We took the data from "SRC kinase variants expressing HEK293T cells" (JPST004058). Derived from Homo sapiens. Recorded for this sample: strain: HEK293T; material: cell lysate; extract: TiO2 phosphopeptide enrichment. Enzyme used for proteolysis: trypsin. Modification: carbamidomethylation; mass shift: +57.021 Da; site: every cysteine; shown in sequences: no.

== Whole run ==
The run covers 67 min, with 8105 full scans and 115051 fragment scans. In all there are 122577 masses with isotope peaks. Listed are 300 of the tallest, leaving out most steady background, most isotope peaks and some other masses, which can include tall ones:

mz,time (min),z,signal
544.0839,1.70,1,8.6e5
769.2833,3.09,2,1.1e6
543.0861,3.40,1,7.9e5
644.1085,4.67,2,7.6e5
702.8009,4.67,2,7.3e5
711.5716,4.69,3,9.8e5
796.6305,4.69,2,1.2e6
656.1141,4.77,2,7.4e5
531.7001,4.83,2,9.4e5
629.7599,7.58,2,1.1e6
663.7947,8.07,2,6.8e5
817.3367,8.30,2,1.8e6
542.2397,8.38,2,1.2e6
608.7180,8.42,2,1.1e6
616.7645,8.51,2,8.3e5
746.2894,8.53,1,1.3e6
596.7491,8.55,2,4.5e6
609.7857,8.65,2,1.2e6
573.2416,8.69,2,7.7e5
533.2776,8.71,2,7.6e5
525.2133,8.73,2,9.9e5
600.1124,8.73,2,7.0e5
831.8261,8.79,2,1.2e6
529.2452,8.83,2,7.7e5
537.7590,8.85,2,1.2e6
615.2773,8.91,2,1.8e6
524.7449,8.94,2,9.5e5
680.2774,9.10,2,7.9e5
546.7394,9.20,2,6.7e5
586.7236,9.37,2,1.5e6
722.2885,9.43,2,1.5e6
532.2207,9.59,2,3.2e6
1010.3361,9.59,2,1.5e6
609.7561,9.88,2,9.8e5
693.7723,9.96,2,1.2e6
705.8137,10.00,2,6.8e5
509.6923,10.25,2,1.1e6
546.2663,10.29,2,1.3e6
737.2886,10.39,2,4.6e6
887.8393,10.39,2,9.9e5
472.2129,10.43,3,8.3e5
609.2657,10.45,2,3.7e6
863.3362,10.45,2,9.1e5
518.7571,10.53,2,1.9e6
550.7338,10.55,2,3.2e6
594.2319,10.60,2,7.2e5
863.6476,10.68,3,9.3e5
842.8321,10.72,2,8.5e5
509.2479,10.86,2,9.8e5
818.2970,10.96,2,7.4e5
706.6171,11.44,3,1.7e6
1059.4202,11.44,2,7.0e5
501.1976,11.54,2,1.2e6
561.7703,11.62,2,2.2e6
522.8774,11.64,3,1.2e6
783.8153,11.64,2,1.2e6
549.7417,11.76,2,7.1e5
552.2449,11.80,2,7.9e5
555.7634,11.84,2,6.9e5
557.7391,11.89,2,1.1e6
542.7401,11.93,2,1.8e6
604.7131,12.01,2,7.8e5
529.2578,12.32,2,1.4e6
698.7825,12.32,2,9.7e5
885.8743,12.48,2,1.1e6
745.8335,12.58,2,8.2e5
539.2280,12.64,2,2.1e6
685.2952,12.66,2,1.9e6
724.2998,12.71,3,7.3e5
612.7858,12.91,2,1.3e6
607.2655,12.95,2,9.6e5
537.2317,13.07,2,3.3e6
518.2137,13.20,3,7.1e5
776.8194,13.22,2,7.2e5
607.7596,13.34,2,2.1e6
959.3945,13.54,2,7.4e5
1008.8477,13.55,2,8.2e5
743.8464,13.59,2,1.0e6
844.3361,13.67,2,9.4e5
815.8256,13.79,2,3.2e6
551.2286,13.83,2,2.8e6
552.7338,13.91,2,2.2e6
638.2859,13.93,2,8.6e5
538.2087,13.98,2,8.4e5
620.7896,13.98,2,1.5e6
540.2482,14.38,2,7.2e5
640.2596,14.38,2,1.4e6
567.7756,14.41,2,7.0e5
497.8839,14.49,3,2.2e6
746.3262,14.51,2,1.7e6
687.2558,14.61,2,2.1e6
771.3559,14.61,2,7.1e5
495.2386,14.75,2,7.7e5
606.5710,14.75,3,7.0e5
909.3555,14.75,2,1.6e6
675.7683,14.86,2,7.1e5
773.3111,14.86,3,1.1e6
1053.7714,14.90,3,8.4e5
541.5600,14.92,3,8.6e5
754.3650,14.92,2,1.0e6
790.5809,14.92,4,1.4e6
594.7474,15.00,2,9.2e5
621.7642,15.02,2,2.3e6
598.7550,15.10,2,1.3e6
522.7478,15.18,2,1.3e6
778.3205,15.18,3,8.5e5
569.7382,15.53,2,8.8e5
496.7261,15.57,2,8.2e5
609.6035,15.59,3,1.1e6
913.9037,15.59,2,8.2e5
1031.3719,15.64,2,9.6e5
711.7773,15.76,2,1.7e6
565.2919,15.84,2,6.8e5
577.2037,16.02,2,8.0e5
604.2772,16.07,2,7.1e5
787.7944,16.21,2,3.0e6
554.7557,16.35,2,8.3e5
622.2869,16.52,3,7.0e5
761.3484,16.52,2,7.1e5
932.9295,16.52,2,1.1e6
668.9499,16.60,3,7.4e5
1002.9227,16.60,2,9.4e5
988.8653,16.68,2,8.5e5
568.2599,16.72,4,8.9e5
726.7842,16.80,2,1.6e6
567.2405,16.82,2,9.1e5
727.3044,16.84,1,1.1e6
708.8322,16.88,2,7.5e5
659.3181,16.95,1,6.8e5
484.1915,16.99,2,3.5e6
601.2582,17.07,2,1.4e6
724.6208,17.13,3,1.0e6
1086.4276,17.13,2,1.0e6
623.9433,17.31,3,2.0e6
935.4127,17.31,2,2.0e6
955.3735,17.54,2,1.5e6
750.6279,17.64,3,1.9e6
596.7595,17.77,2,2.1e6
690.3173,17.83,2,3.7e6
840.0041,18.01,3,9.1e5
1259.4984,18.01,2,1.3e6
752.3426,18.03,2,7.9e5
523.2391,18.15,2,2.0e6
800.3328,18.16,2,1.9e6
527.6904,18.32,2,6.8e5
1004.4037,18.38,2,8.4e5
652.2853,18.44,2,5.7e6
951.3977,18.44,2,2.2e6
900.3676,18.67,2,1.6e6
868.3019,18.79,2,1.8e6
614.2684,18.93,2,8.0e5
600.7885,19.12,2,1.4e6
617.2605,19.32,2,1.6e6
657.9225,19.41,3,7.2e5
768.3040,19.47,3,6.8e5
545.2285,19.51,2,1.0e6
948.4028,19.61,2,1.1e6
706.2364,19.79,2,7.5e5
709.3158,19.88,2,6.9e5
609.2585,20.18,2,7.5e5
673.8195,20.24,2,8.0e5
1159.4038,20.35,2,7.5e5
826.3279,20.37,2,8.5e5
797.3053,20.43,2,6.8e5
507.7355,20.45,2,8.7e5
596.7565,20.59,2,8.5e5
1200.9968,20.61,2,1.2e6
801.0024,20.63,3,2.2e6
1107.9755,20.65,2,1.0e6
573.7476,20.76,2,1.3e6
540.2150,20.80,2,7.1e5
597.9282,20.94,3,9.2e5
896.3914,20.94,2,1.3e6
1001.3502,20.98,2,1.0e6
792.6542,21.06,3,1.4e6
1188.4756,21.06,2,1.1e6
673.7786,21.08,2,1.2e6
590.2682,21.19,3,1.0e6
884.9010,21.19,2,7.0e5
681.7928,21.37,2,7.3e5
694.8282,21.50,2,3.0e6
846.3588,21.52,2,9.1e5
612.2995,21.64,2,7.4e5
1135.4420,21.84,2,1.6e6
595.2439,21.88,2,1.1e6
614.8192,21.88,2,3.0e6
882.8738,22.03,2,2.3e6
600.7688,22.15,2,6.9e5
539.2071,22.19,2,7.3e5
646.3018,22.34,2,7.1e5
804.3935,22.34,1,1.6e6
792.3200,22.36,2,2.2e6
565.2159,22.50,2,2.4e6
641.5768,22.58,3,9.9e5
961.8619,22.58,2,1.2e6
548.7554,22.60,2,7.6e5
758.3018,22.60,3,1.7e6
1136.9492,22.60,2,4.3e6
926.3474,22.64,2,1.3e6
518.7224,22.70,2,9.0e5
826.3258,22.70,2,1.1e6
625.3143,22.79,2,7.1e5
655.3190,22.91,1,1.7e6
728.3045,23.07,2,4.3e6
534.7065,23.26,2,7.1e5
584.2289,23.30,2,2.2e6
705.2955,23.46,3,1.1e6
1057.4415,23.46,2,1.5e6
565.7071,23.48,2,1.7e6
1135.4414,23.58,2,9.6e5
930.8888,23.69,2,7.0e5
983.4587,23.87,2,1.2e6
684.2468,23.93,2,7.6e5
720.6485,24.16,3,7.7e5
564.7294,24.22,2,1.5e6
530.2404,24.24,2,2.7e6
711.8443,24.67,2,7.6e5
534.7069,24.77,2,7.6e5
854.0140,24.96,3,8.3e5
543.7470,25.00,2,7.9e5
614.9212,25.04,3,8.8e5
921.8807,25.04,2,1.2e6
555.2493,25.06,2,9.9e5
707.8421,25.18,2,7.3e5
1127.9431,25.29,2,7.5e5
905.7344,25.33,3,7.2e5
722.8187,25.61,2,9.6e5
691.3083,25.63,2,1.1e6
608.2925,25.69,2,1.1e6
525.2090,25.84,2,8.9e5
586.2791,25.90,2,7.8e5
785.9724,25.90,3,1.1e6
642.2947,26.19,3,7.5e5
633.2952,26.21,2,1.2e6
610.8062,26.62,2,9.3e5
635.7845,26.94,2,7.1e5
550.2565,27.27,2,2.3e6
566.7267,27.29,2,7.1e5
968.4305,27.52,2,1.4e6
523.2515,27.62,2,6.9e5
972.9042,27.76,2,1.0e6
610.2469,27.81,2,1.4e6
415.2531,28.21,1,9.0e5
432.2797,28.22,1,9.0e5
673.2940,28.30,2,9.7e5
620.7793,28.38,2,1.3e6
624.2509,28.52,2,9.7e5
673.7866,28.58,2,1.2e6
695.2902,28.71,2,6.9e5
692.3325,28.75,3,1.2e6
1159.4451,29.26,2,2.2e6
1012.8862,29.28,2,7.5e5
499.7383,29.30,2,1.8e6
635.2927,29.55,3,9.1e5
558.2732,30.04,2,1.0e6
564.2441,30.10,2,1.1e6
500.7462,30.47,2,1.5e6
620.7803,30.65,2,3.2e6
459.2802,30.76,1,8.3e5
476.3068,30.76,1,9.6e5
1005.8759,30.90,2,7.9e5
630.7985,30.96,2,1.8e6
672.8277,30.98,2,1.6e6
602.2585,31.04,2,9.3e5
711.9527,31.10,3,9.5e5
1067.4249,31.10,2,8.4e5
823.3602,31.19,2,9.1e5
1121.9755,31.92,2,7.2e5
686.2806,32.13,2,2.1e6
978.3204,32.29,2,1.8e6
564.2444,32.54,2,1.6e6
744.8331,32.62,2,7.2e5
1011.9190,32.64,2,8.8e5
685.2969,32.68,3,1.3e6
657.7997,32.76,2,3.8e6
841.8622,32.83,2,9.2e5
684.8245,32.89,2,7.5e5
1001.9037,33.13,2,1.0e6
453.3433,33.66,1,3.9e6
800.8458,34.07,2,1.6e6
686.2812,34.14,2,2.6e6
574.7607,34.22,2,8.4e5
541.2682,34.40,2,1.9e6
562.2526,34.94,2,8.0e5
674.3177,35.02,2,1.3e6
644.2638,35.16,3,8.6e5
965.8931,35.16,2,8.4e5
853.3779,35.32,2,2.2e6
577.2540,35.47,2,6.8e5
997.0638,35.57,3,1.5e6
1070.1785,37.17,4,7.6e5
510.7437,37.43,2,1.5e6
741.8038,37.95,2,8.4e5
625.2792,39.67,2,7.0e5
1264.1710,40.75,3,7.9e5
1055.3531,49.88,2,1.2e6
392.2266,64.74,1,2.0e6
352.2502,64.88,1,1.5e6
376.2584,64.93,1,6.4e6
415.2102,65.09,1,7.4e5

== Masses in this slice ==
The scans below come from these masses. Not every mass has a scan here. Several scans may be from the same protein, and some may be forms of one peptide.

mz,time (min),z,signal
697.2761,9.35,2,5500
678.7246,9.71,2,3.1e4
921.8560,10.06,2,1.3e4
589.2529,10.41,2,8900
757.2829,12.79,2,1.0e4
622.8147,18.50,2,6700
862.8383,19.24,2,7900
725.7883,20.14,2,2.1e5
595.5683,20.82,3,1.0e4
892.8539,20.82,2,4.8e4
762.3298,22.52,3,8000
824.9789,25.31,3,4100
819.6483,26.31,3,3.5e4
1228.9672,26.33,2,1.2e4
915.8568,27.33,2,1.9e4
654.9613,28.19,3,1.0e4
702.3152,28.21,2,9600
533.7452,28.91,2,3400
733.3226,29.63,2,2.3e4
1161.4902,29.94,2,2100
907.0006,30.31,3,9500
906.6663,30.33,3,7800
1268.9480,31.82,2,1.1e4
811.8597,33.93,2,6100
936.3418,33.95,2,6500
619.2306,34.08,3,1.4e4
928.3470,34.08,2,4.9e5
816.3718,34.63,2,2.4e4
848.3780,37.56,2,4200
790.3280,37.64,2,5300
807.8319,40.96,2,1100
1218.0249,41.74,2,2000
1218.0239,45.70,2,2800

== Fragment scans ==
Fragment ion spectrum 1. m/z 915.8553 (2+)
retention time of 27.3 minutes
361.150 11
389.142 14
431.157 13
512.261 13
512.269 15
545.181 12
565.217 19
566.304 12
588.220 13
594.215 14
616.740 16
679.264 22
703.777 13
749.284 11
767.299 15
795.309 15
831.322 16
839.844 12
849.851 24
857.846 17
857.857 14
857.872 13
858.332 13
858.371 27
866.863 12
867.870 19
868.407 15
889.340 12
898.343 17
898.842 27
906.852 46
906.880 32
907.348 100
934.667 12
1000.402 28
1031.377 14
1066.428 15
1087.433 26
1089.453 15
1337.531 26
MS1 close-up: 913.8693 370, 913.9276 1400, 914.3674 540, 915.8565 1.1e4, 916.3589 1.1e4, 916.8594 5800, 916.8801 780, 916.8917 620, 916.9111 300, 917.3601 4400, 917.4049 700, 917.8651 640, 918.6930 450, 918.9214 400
Ranked matches:
#1 ENYSSYSSFSS[+79.9663]PHMK, 75%
From: DBIRD complex subunit ZNF326 (ZNF326, Q5BKZ1), if the peptide is right
Peak identities: y4 at 512.27; y5 at 679.26; y8 at 1000.40; y9 at 1087.43; y11 at 1337.53; b7 at 831.32; y12-18(2+) at 703.78; p-98(2+) at 866.86; p-18(2+) at 906.85; p-17(2+) at 907.35

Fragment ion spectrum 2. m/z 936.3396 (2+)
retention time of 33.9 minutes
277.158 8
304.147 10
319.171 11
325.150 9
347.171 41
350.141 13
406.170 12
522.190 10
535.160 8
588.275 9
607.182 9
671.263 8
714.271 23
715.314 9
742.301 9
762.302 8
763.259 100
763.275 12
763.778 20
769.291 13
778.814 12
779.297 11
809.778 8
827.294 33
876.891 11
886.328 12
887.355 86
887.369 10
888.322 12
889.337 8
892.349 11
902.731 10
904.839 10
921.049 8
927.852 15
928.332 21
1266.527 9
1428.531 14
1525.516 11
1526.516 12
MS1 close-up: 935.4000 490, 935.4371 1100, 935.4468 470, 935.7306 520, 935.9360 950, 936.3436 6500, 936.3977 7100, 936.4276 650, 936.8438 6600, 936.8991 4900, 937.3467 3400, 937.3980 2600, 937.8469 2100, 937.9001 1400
Ranked matches:
#1 FAQPGS[+79.9663]FEY[+79.9663]EYAM[+15.9949]R, 40%
#2 FAQPGS[+79.9663]FEYEY[+79.9663]AM[+15.9949]R, 20%
Positional isomers that this scan does not fully resolve.
From: Non-POU domain-containing octamer-binding protein (NONO, Q15233), if the peptide is right
Peak identities under the best match: y6 at 928.33; y11 at 1525.52; y11(2+) at 763.26; y12(2+) at 827.29; b3 at 347.17; y2-18 at 304.15; y11-98(2+) at 714.27; a3 at 319.17; p-98(2+) at 887.36; int Y[+79.9663]EYA at 607.18; y11 M+1 at 1526.52

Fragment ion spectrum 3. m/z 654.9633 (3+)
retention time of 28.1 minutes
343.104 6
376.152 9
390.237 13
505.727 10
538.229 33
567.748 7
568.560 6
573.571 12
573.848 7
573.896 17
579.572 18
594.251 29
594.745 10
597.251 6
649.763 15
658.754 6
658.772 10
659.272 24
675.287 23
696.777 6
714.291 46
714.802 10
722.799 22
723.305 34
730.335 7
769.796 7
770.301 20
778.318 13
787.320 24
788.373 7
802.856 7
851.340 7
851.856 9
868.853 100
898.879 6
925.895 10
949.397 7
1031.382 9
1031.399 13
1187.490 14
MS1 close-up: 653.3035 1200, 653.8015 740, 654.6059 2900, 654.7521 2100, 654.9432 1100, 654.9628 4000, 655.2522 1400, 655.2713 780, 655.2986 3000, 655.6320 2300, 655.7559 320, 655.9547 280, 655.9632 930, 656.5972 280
Ranked matches:
#1 IIYEQEGVY[+79.9663]IHSSCGK, 99%
From: TBC1 domain family member 15 (TBC1D15, Q8TC07)
Peak identities: y5 at 538.23; y6 at 675.29; y7 at 788.37; y8 at 1031.40; y10 at 1187.49; y10(2+) at 594.25; y11(2+) at 658.77; y12(2+) at 722.80; y13(2+) at 787.32; y14(2+) at 868.85; y14(3+) at 579.57; b3 at 390.24; y11-18(2+) at 649.76; y12-17(2+) at 714.29; y13-18(2+) at 778.32; int VY[+79.9663] at 343.10; y12(2+) M+1 at 723.31

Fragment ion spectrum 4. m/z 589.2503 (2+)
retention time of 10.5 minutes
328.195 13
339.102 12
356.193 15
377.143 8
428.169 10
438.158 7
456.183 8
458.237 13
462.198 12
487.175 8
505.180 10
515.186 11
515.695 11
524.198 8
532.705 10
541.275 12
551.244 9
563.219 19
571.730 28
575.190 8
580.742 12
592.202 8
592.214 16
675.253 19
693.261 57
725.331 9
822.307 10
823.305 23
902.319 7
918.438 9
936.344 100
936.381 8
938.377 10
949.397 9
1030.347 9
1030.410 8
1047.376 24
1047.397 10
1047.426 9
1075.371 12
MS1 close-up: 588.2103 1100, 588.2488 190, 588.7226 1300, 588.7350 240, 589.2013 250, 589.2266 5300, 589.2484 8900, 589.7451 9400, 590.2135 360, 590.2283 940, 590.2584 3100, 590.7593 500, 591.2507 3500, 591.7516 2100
Ranked matches:
#1 LQNETSY[+79.9663]SR, 99%
From: DDB1- and CUL4-associated factor 12 (DCAF12, Q5T6F0)
Peak identities: y3 at 505.18; y4 at 592.21; y5 at 693.26; y6 at 822.31; y7 at 936.34; y8(2+) at 532.71; b3 at 356.19; y3-18 at 487.18; y4-17 at 575.19; y5-18 at 675.25; y8-17 at 1047.38; a3 at 328.20

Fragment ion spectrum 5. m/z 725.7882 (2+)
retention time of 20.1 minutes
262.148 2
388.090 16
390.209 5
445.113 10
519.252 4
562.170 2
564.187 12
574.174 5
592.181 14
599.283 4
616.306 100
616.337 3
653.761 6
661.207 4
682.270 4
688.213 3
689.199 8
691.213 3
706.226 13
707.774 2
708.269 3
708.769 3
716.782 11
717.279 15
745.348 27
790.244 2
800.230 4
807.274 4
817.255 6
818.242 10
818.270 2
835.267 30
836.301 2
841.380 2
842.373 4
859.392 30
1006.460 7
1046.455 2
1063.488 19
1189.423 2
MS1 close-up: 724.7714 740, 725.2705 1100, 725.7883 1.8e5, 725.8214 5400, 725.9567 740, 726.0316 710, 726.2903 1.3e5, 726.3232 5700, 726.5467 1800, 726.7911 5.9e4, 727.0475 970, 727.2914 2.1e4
Ranked matches:
#1 SGY[+79.9663]GFNEPEQSR, 99%
From: DBIRD complex subunit ZNF326 (ZNF326, Q5BKZ1)
Peak identities: y2 at 262.15; y3 at 390.21; y4 at 519.25; y5 at 616.31; y6 at 745.35; y7 at 859.39; y8 at 1006.46; y9 at 1063.49; y10(2+) at 653.76; y11(2+) at 682.27; b3 at 388.09; b4 at 445.11; b5 at 592.18; b6 at 706.23; b7 at 835.27; b10 at 1189.42; y5-17 at 599.28; y7-18 at 841.38; y7-17 at 842.37; y9-17 at 1046.46; b5-18 at 574.17; b6-18 at 688.21; b6-17 at 689.20; b7-18 at 817.26; b7-17 at 818.24; a5 at 564.19; a7 at 807.27; p-18(2+) at 716.78; p-17(2+) at 717.28; int Y[+79.9663]GFN at 562.17

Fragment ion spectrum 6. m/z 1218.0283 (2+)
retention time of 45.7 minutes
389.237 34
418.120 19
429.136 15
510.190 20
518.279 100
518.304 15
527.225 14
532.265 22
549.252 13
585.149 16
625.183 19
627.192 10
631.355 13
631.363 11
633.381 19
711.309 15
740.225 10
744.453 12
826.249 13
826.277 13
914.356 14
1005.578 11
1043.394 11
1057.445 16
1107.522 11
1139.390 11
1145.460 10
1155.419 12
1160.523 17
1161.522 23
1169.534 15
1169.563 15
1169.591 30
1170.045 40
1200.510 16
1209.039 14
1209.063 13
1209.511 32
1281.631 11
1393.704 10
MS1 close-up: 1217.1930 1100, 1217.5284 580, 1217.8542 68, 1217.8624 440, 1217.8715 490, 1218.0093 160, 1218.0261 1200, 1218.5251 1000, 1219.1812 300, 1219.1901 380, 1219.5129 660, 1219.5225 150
Ranked matches:
#1 S[+79.9663]NEDVNSSELDEEYLIELEK, 60%
#2 SNEDVNS[+79.9663]SELDEEYLIELEK, 15%
#3 SNEDVNSS[+79.9663]ELDEEYLIELEK, 10%
Positional isomers that this scan does not fully resolve.
From: Tetratricopeptide repeat protein 1 (TTC1, Q99614)
Peak identities under the best match: y3 at 389.24; y4 at 518.28; y5 at 631.36; y6 at 744.45; y11 at 1393.70; b5 at 625.18; b10 at 1155.42; b10-98 at 1057.45; p-17(2+) at 1209.51

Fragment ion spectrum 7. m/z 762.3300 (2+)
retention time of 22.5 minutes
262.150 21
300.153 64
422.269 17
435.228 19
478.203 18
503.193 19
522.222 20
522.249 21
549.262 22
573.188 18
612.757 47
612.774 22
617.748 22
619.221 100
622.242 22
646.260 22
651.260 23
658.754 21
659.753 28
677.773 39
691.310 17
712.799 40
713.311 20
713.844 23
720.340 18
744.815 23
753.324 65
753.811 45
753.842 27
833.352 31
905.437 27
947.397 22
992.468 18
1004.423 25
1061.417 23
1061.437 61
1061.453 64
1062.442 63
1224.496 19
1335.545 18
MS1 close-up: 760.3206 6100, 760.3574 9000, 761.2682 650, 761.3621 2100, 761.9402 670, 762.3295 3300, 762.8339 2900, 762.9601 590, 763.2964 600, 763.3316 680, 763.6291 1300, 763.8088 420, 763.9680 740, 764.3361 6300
Ranked matches:
#1 VAEYGGNTLGY[+79.9663]GSR, 99%
From: Probable E3 ubiquitin-protein ligase HECTD4 (HECTD4, Q9Y4D8)
Peak identities: y2 at 262.15; y5 at 619.22; y7 at 833.35; y8 at 947.40; y9 at 1004.42; y10 at 1061.44; y11 at 1224.50; y11(2+) at 612.76; y13(2+) at 712.80; b3 at 300.15; b7 at 691.31; b9 at 905.44; y10-18(2+) at 522.22; y12-18 at 1335.55; p-18(2+) at 753.32; p-17(2+) at 753.81; y10 M+1 at 1062.44

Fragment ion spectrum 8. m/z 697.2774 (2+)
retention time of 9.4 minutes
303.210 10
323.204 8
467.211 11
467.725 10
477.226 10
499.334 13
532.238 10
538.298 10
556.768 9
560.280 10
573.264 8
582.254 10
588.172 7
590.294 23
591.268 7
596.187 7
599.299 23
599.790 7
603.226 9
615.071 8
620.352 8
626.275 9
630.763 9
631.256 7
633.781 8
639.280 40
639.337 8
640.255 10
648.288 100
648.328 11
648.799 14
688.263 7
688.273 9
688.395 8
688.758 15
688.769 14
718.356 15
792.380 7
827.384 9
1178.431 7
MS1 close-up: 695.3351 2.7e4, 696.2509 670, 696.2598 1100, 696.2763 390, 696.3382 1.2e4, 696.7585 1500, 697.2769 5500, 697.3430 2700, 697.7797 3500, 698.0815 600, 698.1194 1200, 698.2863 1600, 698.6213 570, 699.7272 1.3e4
Ranked matches:
#1 NTEES[+79.9663]SS[+79.9663]PVRK, 50%
#2 NTEESS[+79.9663]S[+79.9663]PVRK, 30%
#3 NTEES[+79.9663]S[+79.9663]SPVRK, 5%
Positional isomers that this scan does not fully resolve.
From: Zinc finger CCCH domain-containing protein 13 (ZC3H13, Q5T200)
Peak identities under the best match: y2 at 303.21; y4 at 499.33; y9 at 1178.43; y10(2+) at 640.26; y5-18 at 648.33; y10-98(2+) at 591.27; y10-18(2+) at 631.26; p-98(2+) at 648.29; p-18(2+) at 688.27; p-17(2+) at 688.76; p-18(2+) M+1 at 688.77

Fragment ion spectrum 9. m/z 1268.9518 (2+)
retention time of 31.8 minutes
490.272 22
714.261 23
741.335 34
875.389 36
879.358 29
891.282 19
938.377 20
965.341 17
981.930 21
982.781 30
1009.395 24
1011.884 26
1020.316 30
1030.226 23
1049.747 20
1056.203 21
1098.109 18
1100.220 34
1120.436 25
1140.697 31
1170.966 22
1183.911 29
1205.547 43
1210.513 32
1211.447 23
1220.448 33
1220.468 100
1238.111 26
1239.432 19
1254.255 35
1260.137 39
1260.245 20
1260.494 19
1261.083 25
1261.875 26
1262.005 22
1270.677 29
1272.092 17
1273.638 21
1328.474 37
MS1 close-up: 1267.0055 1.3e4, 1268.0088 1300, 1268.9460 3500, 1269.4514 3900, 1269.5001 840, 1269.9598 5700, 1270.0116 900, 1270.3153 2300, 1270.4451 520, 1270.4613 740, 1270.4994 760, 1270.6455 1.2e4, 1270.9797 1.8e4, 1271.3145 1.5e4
Ranked matches:
#1 S[+79.9663]MDSYLNQSYGMDNHSGGGGGS[+79.9663]R, 15%
#2 S[+79.9663]MDSYLNQSYGMDNHS[+79.9663]GGGGGSR, 15%
#3 SMDSYLNQSY[+79.9663]GMDNHS[+79.9663]GGGGGSR, 5%
#4 SMDSYLNQSY[+79.9663]GMDNHSGGGGGS[+79.9663]R, 5%
Positional isomers that this scan does not fully resolve.
From: DBIRD complex subunit ZNF326 (ZNF326, Q5BKZ1), if the peptide is right
Peak identities under the best match: y8 at 714.26; y10 at 965.34; y12 at 1211.45; b7 at 891.28

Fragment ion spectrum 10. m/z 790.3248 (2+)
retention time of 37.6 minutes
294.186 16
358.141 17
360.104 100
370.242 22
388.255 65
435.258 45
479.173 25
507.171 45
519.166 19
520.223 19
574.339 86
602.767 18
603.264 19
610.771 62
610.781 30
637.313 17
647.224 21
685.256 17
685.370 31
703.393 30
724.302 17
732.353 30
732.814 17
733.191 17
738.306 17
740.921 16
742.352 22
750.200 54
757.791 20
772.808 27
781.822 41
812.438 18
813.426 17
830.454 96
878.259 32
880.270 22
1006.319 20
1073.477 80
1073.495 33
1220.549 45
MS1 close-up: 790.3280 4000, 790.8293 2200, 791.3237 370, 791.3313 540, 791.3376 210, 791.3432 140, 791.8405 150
Ranked matches:
#1 DDEFY[+79.9663]QQWQLK, 99%
From: Alpha-ketoglutarate-dependent dioxygenase FTO (FTO, Q9C0B1)
Peak identities: y3 at 388.26; y4 at 574.34; y6 at 830.45; y7 at 1073.48; y8 at 1220.55; y8(2+) at 610.78; y10(2+) at 732.81; b3 at 360.10; b4 at 507.17; b5 at 750.20; b6 at 878.26; b7 at 1006.32; y3-18 at 370.24; y5-17 at 685.37; y6-17 at 813.43; y10-17(2+) at 724.30; a4 at 479.17; int FY[+79.9663]Q at 519.17; int FY[+79.9663]QQ at 647.22

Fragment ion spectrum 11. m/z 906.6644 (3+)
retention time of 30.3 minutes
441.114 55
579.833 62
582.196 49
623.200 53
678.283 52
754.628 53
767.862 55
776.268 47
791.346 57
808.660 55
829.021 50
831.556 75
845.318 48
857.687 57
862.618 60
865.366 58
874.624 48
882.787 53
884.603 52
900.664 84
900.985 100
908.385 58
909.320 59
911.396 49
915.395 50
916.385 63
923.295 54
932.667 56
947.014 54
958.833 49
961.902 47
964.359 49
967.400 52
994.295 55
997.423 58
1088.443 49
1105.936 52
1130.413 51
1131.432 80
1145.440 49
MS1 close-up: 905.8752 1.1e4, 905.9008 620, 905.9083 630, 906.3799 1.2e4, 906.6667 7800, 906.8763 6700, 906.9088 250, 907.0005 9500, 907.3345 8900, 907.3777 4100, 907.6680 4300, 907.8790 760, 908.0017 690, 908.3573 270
Ranked matches:
#1 NTY[+79.9663]QGFNGMDRDYGPGSY[+79.9663]GGMDR, 35%
#2 NTY[+79.9663]QGFNGMDRDY[+79.9663]GPGSYGGMDR, 10%
#3 NTY[+79.9663]QGFNGMDRDYGPGS[+79.9663]YGGMDR, 10%
Positional isomers that this scan does not fully resolve.
From: DBIRD complex subunit ZNF326 (ZNF326, Q5BKZ1), if the peptide is right
Peak identities under the best match: y17(2+) at 964.36; y20(2+) at 1130.41; b3-18 at 441.11; p-18(3+) at 900.66; p-17(3+) at 900.99

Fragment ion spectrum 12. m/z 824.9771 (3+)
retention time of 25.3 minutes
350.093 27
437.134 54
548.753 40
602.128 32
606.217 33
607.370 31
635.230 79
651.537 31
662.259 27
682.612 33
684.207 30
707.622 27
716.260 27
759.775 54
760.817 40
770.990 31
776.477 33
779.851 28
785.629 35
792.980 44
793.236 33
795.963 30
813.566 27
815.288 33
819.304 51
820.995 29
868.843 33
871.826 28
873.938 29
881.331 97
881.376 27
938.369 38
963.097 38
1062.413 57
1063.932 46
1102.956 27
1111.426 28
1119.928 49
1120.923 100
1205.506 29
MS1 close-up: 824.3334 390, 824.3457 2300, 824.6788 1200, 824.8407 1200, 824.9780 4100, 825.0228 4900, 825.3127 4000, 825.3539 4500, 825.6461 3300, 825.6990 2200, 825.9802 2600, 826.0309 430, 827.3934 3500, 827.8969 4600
Ranked matches:
#1 SM[+15.9949]DSYLNQSY[+79.9663]GMDNHSGGGGGSR, 35%
#2 SM[+15.9949]DSYLNQSYGMDNHS[+79.9663]GGGGGSR, 20%
Positional isomers that this scan does not fully resolve.
From: DBIRD complex subunit ZNF326 (ZNF326, Q5BKZ1), if the peptide is right
Peak identities under the best match: y14(2+) at 716.26; y15(2+) at 759.78; y20(2+) at 1062.41; y21(2+) at 1119.93; y22(3+) at 795.96; b4 at 437.13; y16-17(2+) at 815.29; y17-18(2+) at 871.83; y21-17(2+) at 1111.43; p-17(3+) at 819.30

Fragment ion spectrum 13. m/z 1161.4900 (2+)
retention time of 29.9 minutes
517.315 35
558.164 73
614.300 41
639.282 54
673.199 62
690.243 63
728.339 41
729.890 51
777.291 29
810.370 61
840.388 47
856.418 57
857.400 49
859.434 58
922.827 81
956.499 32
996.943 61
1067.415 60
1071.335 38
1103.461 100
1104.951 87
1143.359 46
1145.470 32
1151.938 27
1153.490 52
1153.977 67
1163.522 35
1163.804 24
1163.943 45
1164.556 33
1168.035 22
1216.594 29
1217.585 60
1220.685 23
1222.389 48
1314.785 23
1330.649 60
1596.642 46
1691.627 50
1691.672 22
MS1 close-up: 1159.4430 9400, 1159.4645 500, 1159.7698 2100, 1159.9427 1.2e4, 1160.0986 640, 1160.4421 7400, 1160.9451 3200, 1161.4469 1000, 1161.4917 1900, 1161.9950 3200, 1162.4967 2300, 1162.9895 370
Ranked matches:
#1 QDSSTGSYS[+79.9663]INFVQNPNNNR, 35%
#2 QDSSTGSY[+79.9663]SINFVQNPNNNR, 10%
#3 QDSSTGS[+79.9663]YSINFVQNPNNNR, 5%
Positional isomers that this scan does not fully resolve.
From: Tetratricopeptide repeat protein 1 (TTC1, Q99614), if the peptide is right
Peak identities under the best match: y5 at 614.30; y6 at 728.34; y7 at 856.42; y10 at 1216.59; b15-17 at 1691.67

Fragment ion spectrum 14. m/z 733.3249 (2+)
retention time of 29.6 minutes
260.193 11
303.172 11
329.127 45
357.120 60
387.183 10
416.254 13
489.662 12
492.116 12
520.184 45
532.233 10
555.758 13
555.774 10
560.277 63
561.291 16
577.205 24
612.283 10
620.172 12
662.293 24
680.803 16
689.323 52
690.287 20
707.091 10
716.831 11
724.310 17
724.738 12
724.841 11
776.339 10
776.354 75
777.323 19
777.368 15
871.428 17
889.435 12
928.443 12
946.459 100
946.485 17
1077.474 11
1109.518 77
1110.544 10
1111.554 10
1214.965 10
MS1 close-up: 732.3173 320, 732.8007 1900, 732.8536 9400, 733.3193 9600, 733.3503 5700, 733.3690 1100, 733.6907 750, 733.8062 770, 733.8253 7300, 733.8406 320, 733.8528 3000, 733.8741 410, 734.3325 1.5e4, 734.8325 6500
Ranked matches:
#1 LY[+79.9663]YGLSEGEAAGR, 99%
From: Vacuolar protein sorting-associated protein 51 homolog (VPS51, Q9UID3)
Peak identities: y6 at 560.28; y7 at 689.32; y8 at 776.35; y9 at 889.44; y10 at 946.46; y11 at 1109.52; b2 at 357.12; b3 at 520.18; b4 at 577.21; b5 at 690.29; b6 at 777.32; y9-18 at 871.43; y10-18 at 928.44; a2 at 329.13; a5 at 662.29; p-18(2+) at 724.31

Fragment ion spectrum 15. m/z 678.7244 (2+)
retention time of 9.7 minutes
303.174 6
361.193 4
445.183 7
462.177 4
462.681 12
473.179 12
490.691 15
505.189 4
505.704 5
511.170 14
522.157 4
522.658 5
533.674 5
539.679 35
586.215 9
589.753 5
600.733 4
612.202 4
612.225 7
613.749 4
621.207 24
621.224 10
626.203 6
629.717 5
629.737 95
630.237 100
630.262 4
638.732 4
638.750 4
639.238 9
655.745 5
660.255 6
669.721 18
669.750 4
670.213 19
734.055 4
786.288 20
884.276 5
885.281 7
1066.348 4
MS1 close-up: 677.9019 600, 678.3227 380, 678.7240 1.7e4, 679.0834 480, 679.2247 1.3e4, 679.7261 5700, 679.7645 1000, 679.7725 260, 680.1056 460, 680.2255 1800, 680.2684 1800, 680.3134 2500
Ranked matches:
#1 DYGHGS[+79.9663]Y[+79.9663]GGQR, 99%
From: DBIRD complex subunit ZNF326 (ZNF326, Q5BKZ1)
Peak identities: y2 at 303.17; y5 at 660.26; y7 at 884.28; y8(2+) at 511.17; y9(2+) at 539.68; y10(2+) at 621.21; b4 at 473.18; y7-98 at 786.29; y8-98(2+) at 462.18; y9-98(2+) at 490.69; y10-18(2+) at 612.20; a4 at 445.18; p-98(2+) at 629.74; p-18(2+) at 669.72; p-17(2+) at 670.21; p-98(2+) M+1 at 630.24

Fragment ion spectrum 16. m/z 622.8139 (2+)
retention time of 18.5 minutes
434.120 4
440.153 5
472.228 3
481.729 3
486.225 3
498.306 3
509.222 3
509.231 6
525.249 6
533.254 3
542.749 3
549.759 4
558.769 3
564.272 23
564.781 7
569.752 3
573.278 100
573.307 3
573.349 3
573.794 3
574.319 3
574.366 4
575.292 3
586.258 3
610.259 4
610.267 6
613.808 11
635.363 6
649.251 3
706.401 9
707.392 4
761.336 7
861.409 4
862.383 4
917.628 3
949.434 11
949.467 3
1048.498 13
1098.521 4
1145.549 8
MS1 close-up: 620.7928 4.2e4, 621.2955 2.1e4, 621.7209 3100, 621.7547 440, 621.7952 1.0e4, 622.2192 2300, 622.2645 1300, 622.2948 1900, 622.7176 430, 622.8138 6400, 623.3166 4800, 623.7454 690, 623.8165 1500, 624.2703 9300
Ranked matches:
#1 VPVY[+79.9663]AHITHK, 99%
From: DDB1- and CUL4-associated factor 12 (DCAF12, Q5T6F0)
Peak identities: y4 at 498.31; y5 at 635.36; y6 at 706.40; y7 at 949.43; y8 at 1048.50; y9 at 1145.55; y9(2+) at 573.28; b5 at 610.27; b9 at 1098.52; b9(2+) at 549.76; y9-18(2+) at 564.27; b8-18(2+) at 472.23; p-18(2+) at 613.81; int PVY[+79.9663]AHI at 761.34

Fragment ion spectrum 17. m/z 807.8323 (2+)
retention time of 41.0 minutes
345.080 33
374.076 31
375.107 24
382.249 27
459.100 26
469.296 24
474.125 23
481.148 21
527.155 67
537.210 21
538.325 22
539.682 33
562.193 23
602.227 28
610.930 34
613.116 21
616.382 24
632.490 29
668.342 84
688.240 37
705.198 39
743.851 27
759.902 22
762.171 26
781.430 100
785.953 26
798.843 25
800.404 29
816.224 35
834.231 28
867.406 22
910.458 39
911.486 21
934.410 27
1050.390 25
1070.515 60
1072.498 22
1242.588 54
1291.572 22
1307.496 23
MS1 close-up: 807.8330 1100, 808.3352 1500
Ranked matches:
#1 EY[+79.9663]TACELMNIYK, 99%
From: Phenylalanine--tRNA ligase beta subunit (FARSB, Q9NSD9)
Peak identities: y5 at 668.34; y6 at 781.43; y7 at 910.46; y8 at 1070.52; y10 at 1242.59; b3 at 474.13; b5 at 705.20; b6 at 834.23; b4-18 at 527.16; b6-18 at 816.22; a2 at 345.08; p-18(2+) at 798.84

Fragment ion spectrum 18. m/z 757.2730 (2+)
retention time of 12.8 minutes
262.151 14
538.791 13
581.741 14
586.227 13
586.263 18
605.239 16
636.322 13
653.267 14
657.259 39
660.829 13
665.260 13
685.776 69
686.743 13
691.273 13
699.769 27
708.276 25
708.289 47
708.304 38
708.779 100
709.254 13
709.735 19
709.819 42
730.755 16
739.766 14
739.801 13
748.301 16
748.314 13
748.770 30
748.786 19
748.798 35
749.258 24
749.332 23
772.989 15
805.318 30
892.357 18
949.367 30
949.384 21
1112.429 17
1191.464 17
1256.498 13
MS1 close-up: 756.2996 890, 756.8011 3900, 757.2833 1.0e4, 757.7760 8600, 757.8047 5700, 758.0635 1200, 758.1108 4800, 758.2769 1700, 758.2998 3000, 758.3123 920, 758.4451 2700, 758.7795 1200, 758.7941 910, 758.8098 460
Ranked matches:
#1 SHNS[+79.9663]WENSDDSR, 30%
#2 SHNSWENS[+79.9663]DDSR, 20%
#3 S[+79.9663]HNSWENSDDSR, 10%
Positional isomers that this scan does not fully resolve.
From: Echinoderm microtubule-associated protein-like 4 (EML4, Q9HC35), if the peptide is right
Peak identities under the best match: y2 at 262.15; y10-98 at 1191.46; p-98(2+) at 708.28; p-17(2+) at 748.77

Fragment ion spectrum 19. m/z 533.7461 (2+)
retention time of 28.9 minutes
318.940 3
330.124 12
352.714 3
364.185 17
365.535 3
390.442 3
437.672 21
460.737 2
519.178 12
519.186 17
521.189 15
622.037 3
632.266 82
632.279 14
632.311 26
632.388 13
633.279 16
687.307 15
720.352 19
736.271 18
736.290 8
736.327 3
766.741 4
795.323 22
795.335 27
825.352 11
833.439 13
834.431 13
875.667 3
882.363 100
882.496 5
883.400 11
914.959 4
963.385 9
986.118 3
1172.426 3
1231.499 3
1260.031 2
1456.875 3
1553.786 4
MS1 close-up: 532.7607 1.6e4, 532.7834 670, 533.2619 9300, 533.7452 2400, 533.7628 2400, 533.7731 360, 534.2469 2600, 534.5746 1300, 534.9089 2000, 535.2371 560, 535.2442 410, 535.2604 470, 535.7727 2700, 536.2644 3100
Ranked matches:
#1 ALSYLY[+79.9663]EK, 99%
From: Kynurenine--oxoglutarate transaminase 3 (KYAT3, Q6YP21)
Peak identities: y3 at 519.19; y4 at 632.27; y5 at 795.34; y6 at 882.36; int LSY at 364.19

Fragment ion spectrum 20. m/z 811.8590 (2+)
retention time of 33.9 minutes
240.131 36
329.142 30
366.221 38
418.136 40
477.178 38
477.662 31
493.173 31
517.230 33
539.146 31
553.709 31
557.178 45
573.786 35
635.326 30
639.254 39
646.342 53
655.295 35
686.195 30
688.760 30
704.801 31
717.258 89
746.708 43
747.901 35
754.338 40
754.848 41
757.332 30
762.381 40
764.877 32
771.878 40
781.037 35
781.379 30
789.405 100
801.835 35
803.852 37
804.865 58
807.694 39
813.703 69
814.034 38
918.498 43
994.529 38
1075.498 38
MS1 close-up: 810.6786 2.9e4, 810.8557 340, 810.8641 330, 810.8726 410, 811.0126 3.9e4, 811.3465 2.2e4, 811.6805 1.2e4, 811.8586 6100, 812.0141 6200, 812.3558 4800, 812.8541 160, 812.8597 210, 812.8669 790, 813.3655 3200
Ranked matches:
#1 DRYDS[+79.9663]FIELQEK, 85%
#2 DRY[+79.9663]DSFIELQEK, 5%
Positional isomers that this scan does not fully resolve.
From: Phenylalanine--tRNA ligase beta subunit (FARSB, Q9NSD9)
Peak identities under the best match: y5 at 646.34; y11(2+) at 754.34; b8(2+) at 553.71

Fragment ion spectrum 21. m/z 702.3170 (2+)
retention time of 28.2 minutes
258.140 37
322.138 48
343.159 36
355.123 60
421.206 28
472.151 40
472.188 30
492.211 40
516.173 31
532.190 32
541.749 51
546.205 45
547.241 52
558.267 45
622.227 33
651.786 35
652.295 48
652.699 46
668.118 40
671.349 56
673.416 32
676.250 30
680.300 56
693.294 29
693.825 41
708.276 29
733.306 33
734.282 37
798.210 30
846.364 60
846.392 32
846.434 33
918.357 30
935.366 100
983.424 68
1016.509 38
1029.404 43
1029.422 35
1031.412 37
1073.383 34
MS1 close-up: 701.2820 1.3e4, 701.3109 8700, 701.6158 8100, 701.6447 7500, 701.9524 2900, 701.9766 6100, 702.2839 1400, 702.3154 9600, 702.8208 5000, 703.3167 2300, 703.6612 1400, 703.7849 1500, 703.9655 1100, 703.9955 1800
Ranked matches:
#1 TGYVHIY[+79.9663]DVEK, 99%
From: Kelch-like protein 22 (KLHL22, Q53GT1)
Peak identities: y6 at 846.36; y7 at 983.42; y7(2+) at 492.21; y8(2+) at 541.75; y10(2+) at 651.79; b3 at 322.14; b4 at 421.21; b5 at 558.27; b6 at 671.35; b8 at 1029.40; y2-18 at 258.14

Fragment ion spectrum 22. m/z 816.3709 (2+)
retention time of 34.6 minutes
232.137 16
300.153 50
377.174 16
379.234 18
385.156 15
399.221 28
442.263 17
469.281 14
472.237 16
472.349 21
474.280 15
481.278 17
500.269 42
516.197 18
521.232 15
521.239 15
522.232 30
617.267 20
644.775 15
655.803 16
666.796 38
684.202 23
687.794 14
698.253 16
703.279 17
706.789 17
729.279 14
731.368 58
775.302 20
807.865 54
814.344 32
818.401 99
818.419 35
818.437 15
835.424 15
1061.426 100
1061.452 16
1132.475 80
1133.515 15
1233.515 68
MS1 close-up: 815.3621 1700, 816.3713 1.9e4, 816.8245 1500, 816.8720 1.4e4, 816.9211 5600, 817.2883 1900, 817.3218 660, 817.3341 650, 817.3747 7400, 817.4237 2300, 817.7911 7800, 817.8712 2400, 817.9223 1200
Ranked matches:
#1 GLEVTAY[+79.9663]SPLGSSDR, 99%
From: Aldo-keto reductase family 1 member A1 (AKR1A1, P14550)
Peak identities: y3 at 377.17; y5 at 521.23; y7 at 731.37; y8 at 818.40; y9 at 1061.43; y10 at 1132.48; y11 at 1233.52; y11(2+) at 617.27; y12(2+) at 666.80; b3 at 300.15; b4 at 399.22; b5 at 500.27; b7 at 814.34; p-17(2+) at 807.87

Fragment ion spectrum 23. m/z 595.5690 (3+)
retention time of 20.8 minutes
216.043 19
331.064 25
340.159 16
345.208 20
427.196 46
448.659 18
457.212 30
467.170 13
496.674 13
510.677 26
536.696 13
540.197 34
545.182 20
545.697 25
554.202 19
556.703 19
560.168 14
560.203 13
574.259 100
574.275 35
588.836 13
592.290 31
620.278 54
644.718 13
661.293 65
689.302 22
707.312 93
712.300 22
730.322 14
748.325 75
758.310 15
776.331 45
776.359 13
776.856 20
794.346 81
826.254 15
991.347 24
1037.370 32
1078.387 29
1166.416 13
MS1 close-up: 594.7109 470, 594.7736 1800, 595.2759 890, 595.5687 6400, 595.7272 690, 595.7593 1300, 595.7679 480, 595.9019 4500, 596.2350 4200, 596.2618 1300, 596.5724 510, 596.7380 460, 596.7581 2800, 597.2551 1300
Ranked matches:
#1 GRENYSSY[+79.9663]SSFSSPH, 95%
From: DBIRD complex subunit ZNF326 (ZNF326, Q5BKZ1)
Peak identities: y3 at 340.16; y4 at 427.20; y5 at 574.26; y6 at 661.29; y7 at 748.33; y8 at 991.35; y9 at 1078.39; b4 at 457.21; b5 at 620.28; b6 at 707.31; b7 at 794.35; b8 at 1037.37; y7-18 at 730.32; b6-18 at 689.30; b7-18 at 776.33; b8-17(2+) at 510.68; b9-17(2+) at 554.20; imm(Y(ph)) at 216.04

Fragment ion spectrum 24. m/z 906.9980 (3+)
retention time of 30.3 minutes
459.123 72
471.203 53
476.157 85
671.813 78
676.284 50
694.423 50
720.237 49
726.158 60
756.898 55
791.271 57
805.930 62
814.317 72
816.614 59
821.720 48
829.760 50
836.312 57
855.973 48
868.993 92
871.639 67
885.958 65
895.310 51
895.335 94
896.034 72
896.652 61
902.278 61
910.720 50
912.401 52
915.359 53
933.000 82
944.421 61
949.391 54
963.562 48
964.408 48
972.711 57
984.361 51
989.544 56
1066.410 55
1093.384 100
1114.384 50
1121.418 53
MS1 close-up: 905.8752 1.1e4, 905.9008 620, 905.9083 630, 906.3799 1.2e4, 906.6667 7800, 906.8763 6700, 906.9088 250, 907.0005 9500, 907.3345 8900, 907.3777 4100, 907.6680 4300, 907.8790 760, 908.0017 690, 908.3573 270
Ranked matches: unidentified

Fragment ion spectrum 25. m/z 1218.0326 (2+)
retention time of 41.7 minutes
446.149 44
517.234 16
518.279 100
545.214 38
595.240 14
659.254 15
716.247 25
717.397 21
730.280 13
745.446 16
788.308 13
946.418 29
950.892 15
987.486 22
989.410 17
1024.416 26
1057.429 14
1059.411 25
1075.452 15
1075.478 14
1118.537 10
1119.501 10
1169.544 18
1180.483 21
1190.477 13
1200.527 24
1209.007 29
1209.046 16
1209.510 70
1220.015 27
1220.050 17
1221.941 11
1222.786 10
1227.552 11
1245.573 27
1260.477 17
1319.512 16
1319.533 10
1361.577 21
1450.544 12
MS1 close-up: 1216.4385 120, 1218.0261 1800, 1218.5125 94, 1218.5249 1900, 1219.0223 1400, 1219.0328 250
Ranked matches:
#1 SNEDVNSSELDEEY[+79.9663]LIELEK, 90%
From: Tetratricopeptide repeat protein 1 (TTC1, Q99614)
Peak identities: y4 at 518.28; y7 at 987.49; y9 at 1245.57; b4 at 446.15; b5 at 545.21; b6 at 659.25; b10 at 1075.45; b11 at 1190.48; b12 at 1319.53; y9-18 at 1227.55; b10-18 at 1057.43; p-18(2+) at 1209.01; p-17(2+) at 1209.51

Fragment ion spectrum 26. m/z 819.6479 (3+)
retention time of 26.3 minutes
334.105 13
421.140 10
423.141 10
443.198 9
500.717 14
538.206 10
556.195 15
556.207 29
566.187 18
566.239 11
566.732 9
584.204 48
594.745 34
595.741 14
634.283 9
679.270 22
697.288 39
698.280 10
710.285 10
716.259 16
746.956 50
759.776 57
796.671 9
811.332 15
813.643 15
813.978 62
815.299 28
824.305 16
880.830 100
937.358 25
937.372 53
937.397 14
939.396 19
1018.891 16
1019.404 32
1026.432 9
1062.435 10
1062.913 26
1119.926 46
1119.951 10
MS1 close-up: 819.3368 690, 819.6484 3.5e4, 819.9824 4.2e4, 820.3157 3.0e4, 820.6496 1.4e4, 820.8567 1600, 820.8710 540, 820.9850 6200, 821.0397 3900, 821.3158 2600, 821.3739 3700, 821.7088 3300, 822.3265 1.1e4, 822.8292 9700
Ranked matches:
#1 SMDSYLNQSY[+79.9663]GMDNHSGGGGGSR, 99%
From: DBIRD complex subunit ZNF326 (ZNF326, Q5BKZ1)
Peak identities: y8 at 634.28; y10(2+) at 443.20; y11(2+) at 500.72; y12(2+) at 566.24; y13(2+) at 594.75; y14(2+) at 716.26; y15(2+) at 759.78; y17(2+) at 880.83; y18(2+) at 937.37; y19(2+) at 1018.89; y20(2+) at 1062.44; y21(2+) at 1119.93; y21(3+) at 746.96; b3 at 334.11; b4 at 421.14; b5 at 584.20; b6 at 697.29; b7 at 811.33; b8 at 939.40; b9 at 1026.43; y16-17(2+) at 815.30; b5-18 at 566.19; b6-18 at 679.27; a5 at 556.21; p-18(3+) at 813.64; p-17(3+) at 813.98

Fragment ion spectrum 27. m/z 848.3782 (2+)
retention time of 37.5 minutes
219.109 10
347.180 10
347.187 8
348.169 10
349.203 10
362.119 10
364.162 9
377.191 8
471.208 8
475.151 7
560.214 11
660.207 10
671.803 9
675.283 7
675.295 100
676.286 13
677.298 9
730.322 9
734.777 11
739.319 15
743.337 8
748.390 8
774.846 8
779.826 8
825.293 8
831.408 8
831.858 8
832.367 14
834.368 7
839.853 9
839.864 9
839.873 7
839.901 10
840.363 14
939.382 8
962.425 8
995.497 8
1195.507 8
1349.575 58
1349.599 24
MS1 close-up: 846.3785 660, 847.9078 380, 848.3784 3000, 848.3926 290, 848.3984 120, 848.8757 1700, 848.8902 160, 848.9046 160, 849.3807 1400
Ranked matches:
#1 FAQPGSFEYEYAMR, 90%
From: Non-POU domain-containing octamer-binding protein (NONO, Q15233)
Peak identities: y3 at 377.19; y6 at 832.37; y9 at 1195.51; y11 at 1349.58; y11(2+) at 675.30; y12(2+) at 739.32; y13(2+) at 774.85; b2 at 219.11; y12-18(2+) at 730.32; p-17(2+) at 839.86; p-17(2+) M+1 at 840.36

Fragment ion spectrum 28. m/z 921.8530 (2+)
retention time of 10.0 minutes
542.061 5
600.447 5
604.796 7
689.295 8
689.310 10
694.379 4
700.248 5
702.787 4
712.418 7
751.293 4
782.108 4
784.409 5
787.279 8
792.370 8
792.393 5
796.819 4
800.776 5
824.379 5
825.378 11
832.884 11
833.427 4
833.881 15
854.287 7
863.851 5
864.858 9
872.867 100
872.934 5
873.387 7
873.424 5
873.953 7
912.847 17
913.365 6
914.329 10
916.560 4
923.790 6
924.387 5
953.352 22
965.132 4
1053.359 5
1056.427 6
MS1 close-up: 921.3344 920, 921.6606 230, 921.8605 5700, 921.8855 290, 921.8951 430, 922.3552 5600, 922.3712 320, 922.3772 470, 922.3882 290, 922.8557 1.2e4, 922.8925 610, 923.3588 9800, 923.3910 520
Ranked matches:
#1 YRNEGS[+79.9663]PS[+79.9663]PRQS[+79.9663]PK, 30%
#2 Y[+79.9663]RNEGSPS[+79.9663]PRQS[+79.9663]PK, 20%
Positional isomers that this scan does not fully resolve.
From: Zinc finger CCCH domain-containing protein 13 (ZC3H13, Q5T200), if the peptide is right
Peak identities under the best match: y6 at 792.37; y8 at 1056.43; b6 at 787.28; b6-98 at 689.30; b8-98 at 953.35; b12-98(2+) at 751.29; p-98(2+) at 872.87; p-18(2+) at 912.85

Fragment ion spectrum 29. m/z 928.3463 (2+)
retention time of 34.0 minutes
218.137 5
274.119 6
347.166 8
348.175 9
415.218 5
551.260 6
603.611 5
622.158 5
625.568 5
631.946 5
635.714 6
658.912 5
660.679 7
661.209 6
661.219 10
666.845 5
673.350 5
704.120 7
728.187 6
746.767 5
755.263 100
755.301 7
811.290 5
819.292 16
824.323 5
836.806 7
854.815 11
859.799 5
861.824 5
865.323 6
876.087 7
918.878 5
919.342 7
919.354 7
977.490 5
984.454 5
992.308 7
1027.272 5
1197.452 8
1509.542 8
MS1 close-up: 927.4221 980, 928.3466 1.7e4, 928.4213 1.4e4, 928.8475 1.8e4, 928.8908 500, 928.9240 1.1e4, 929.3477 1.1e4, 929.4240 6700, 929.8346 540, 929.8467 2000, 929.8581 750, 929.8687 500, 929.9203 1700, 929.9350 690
Compared with scan 27, the neutral mass is about 159.94 Da heavier. Shifted by that mass, divided by the ion's charge: scan 27's y6 to 992.31, y11 to 1509.54, y11(2+) to 755.26, y12(2+) to 819.29, y13(2+) to 854.82.
Ranked matches:
#1 FAQPGSFEY[+79.9663]EY[+79.9663]AMR, 90%
From: Non-POU domain-containing octamer-binding protein (NONO, Q15233)
Peak identities: y6 at 992.31; y11 at 1509.54; y11(2+) at 755.26; y12(2+) at 819.29; y13(2+) at 854.82; b3 at 347.17; p-18(2+) at 919.34

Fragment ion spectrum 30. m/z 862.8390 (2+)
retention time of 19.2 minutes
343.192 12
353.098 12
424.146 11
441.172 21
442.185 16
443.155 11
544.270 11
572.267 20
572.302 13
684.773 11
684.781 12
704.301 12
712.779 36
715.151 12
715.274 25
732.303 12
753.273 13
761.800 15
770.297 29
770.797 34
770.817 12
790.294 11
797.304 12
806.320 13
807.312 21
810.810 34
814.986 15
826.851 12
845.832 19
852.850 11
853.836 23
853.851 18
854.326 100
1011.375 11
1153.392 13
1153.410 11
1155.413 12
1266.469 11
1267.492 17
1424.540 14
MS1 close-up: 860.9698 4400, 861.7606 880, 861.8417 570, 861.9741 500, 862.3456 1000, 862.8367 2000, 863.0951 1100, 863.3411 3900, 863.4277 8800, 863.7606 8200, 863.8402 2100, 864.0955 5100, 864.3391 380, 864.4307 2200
Ranked matches:
#1 NADGTICYDSTHY[+79.9663]K, 65%
#2 NADGTICY[+79.9663]DSTHYK, 20%
Positional isomers that this scan does not fully resolve.
From: Aldo-keto reductase family 1 member A1 (AKR1A1, P14550)
Peak identities under the best match: y5 at 715.27; y8 at 1153.41; y9 at 1266.47; y11 at 1424.54; y11(2+) at 712.78; y12(2+) at 770.30; b6 at 572.27; b7 at 732.30; y13-17(2+) at 797.30; b5-18 at 441.17; a6 at 544.27; a7 at 704.30; p-18(2+) at 853.84; p-17(2+) at 854.33; y12(2+) M+1 at 770.80

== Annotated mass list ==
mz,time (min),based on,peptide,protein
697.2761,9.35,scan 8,NTEES[+79.9663]SS[+79.9663]PVRK (site uncertain),ZC3H13
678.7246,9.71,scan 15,DYGHGS[+79.9663]Y[+79.9663]GGQR,ZNF326
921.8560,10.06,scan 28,YRNEGS[+79.9663]PS[+79.9663]PRQS[+79.9663]PK (only a guess),"ZC3H13, if the peptide is right"
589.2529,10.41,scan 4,LQNETSY[+79.9663]SR,DCAF12
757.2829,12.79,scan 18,SHNS[+79.9663]WENSDDSR (only a guess),"EML4, if the peptide is right"
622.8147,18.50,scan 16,VPVY[+79.9663]AHITHK,DCAF12
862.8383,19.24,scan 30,NADGTICYDSTHY[+79.9663]K (site uncertain),AKR1A1
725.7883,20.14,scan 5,SGY[+79.9663]GFNEPEQSR,ZNF326
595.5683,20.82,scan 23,GRENYSSY[+79.9663]SSFSSPH,ZNF326
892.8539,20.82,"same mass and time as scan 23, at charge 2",GRENYSSY[+79.9663]SSFSSPH,ZNF326
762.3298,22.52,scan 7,VAEYGGNTLGY[+79.9663]GSR,HECTD4
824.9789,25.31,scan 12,SM[+15.9949]DSYLNQSY[+79.9663]GMDNHSGGGGGSR (only a guess),"ZNF326, if the peptide is right"
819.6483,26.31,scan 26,SMDSYLNQSY[+79.9663]GMDNHSGGGGGSR,ZNF326
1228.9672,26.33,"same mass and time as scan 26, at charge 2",SMDSYLNQSY[+79.9663]GMDNHSGGGGGSR,ZNF326
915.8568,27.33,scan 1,ENYSSYSSFSS[+79.9663]PHMK (uncertain),"ZNF326, if the peptide is right"
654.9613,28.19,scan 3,IIYEQEGVY[+79.9663]IHSSCGK,TBC1D15
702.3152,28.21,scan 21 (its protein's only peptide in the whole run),TGYVHIY[+79.9663]DVEK,KLHL22 (rests on one peptide)
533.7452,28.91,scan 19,ALSYLY[+79.9663]EK,KYAT3
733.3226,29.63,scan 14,LY[+79.9663]YGLSEGEAAGR,VPS51
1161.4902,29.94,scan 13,QDSSTGSYS[+79.9663]INFVQNPNNNR (only a guess),"TTC1, if the peptide is right"
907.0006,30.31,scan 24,not assigned,-
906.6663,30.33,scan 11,NTY[+79.9663]QGFNGMDRDYGPGSY[+79.9663]GGMDR (only a guess),"ZNF326, if the peptide is right"
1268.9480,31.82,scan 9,S[+79.9663]MDSYLNQSYGMDNHSGGGGGS[+79.9663]R (only a guess),"ZNF326, if the peptide is right"
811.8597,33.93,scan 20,DRYDS[+79.9663]FIELQEK (site uncertain),FARSB
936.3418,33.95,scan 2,FAQPGS[+79.9663]FEY[+79.9663]EYAM[+15.9949]R (only a guess),"NONO, if the peptide is right"
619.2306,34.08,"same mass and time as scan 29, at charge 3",FAQPGSFEY[+79.9663]EY[+79.9663]AMR,NONO
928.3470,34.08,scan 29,FAQPGSFEY[+79.9663]EY[+79.9663]AMR,NONO
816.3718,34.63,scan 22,GLEVTAY[+79.9663]SPLGSSDR,AKR1A1
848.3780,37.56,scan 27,FAQPGSFEYEYAMR,NONO
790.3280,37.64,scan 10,DDEFY[+79.9663]QQWQLK,FTO
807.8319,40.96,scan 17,EY[+79.9663]TACELMNIYK,FARSB
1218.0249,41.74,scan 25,SNEDVNSSELDEEY[+79.9663]LIELEK,TTC1
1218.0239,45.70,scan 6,S[+79.9663]NEDVNSSELDEEYLIELEK (site uncertain),TTC1

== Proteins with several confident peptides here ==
- Scans 4 and 16: 2 peptides of DDB1- and CUL4-associated factor 12 (DCAF12, Q5T6F0). These scans cover residues 57-65 and 229-238 of its 453 residues.
- Scans 5, 15, 23 and 26: 4 peptides of DBIRD complex subunit ZNF326 (ZNF326, Q5BKZ1). These scans cover residues 37-70, 91-102 and 150-164 of its 582 residues. Scans 1, 9, 11 and 12 may belong here too.
- Scans 17 and 20: 2 peptides of Phenylalanine--tRNA ligase beta subunit (FARSB, Q9NSD9). These scans cover residues 134-145 and 191-202 of its 589 residues.
- Scans 22 and 30: 2 peptides of Aldo-keto reductase family 1 member A1 (AKR1A1, P14550). These scans cover residues 128-141 and 204-218 of its 325 residues.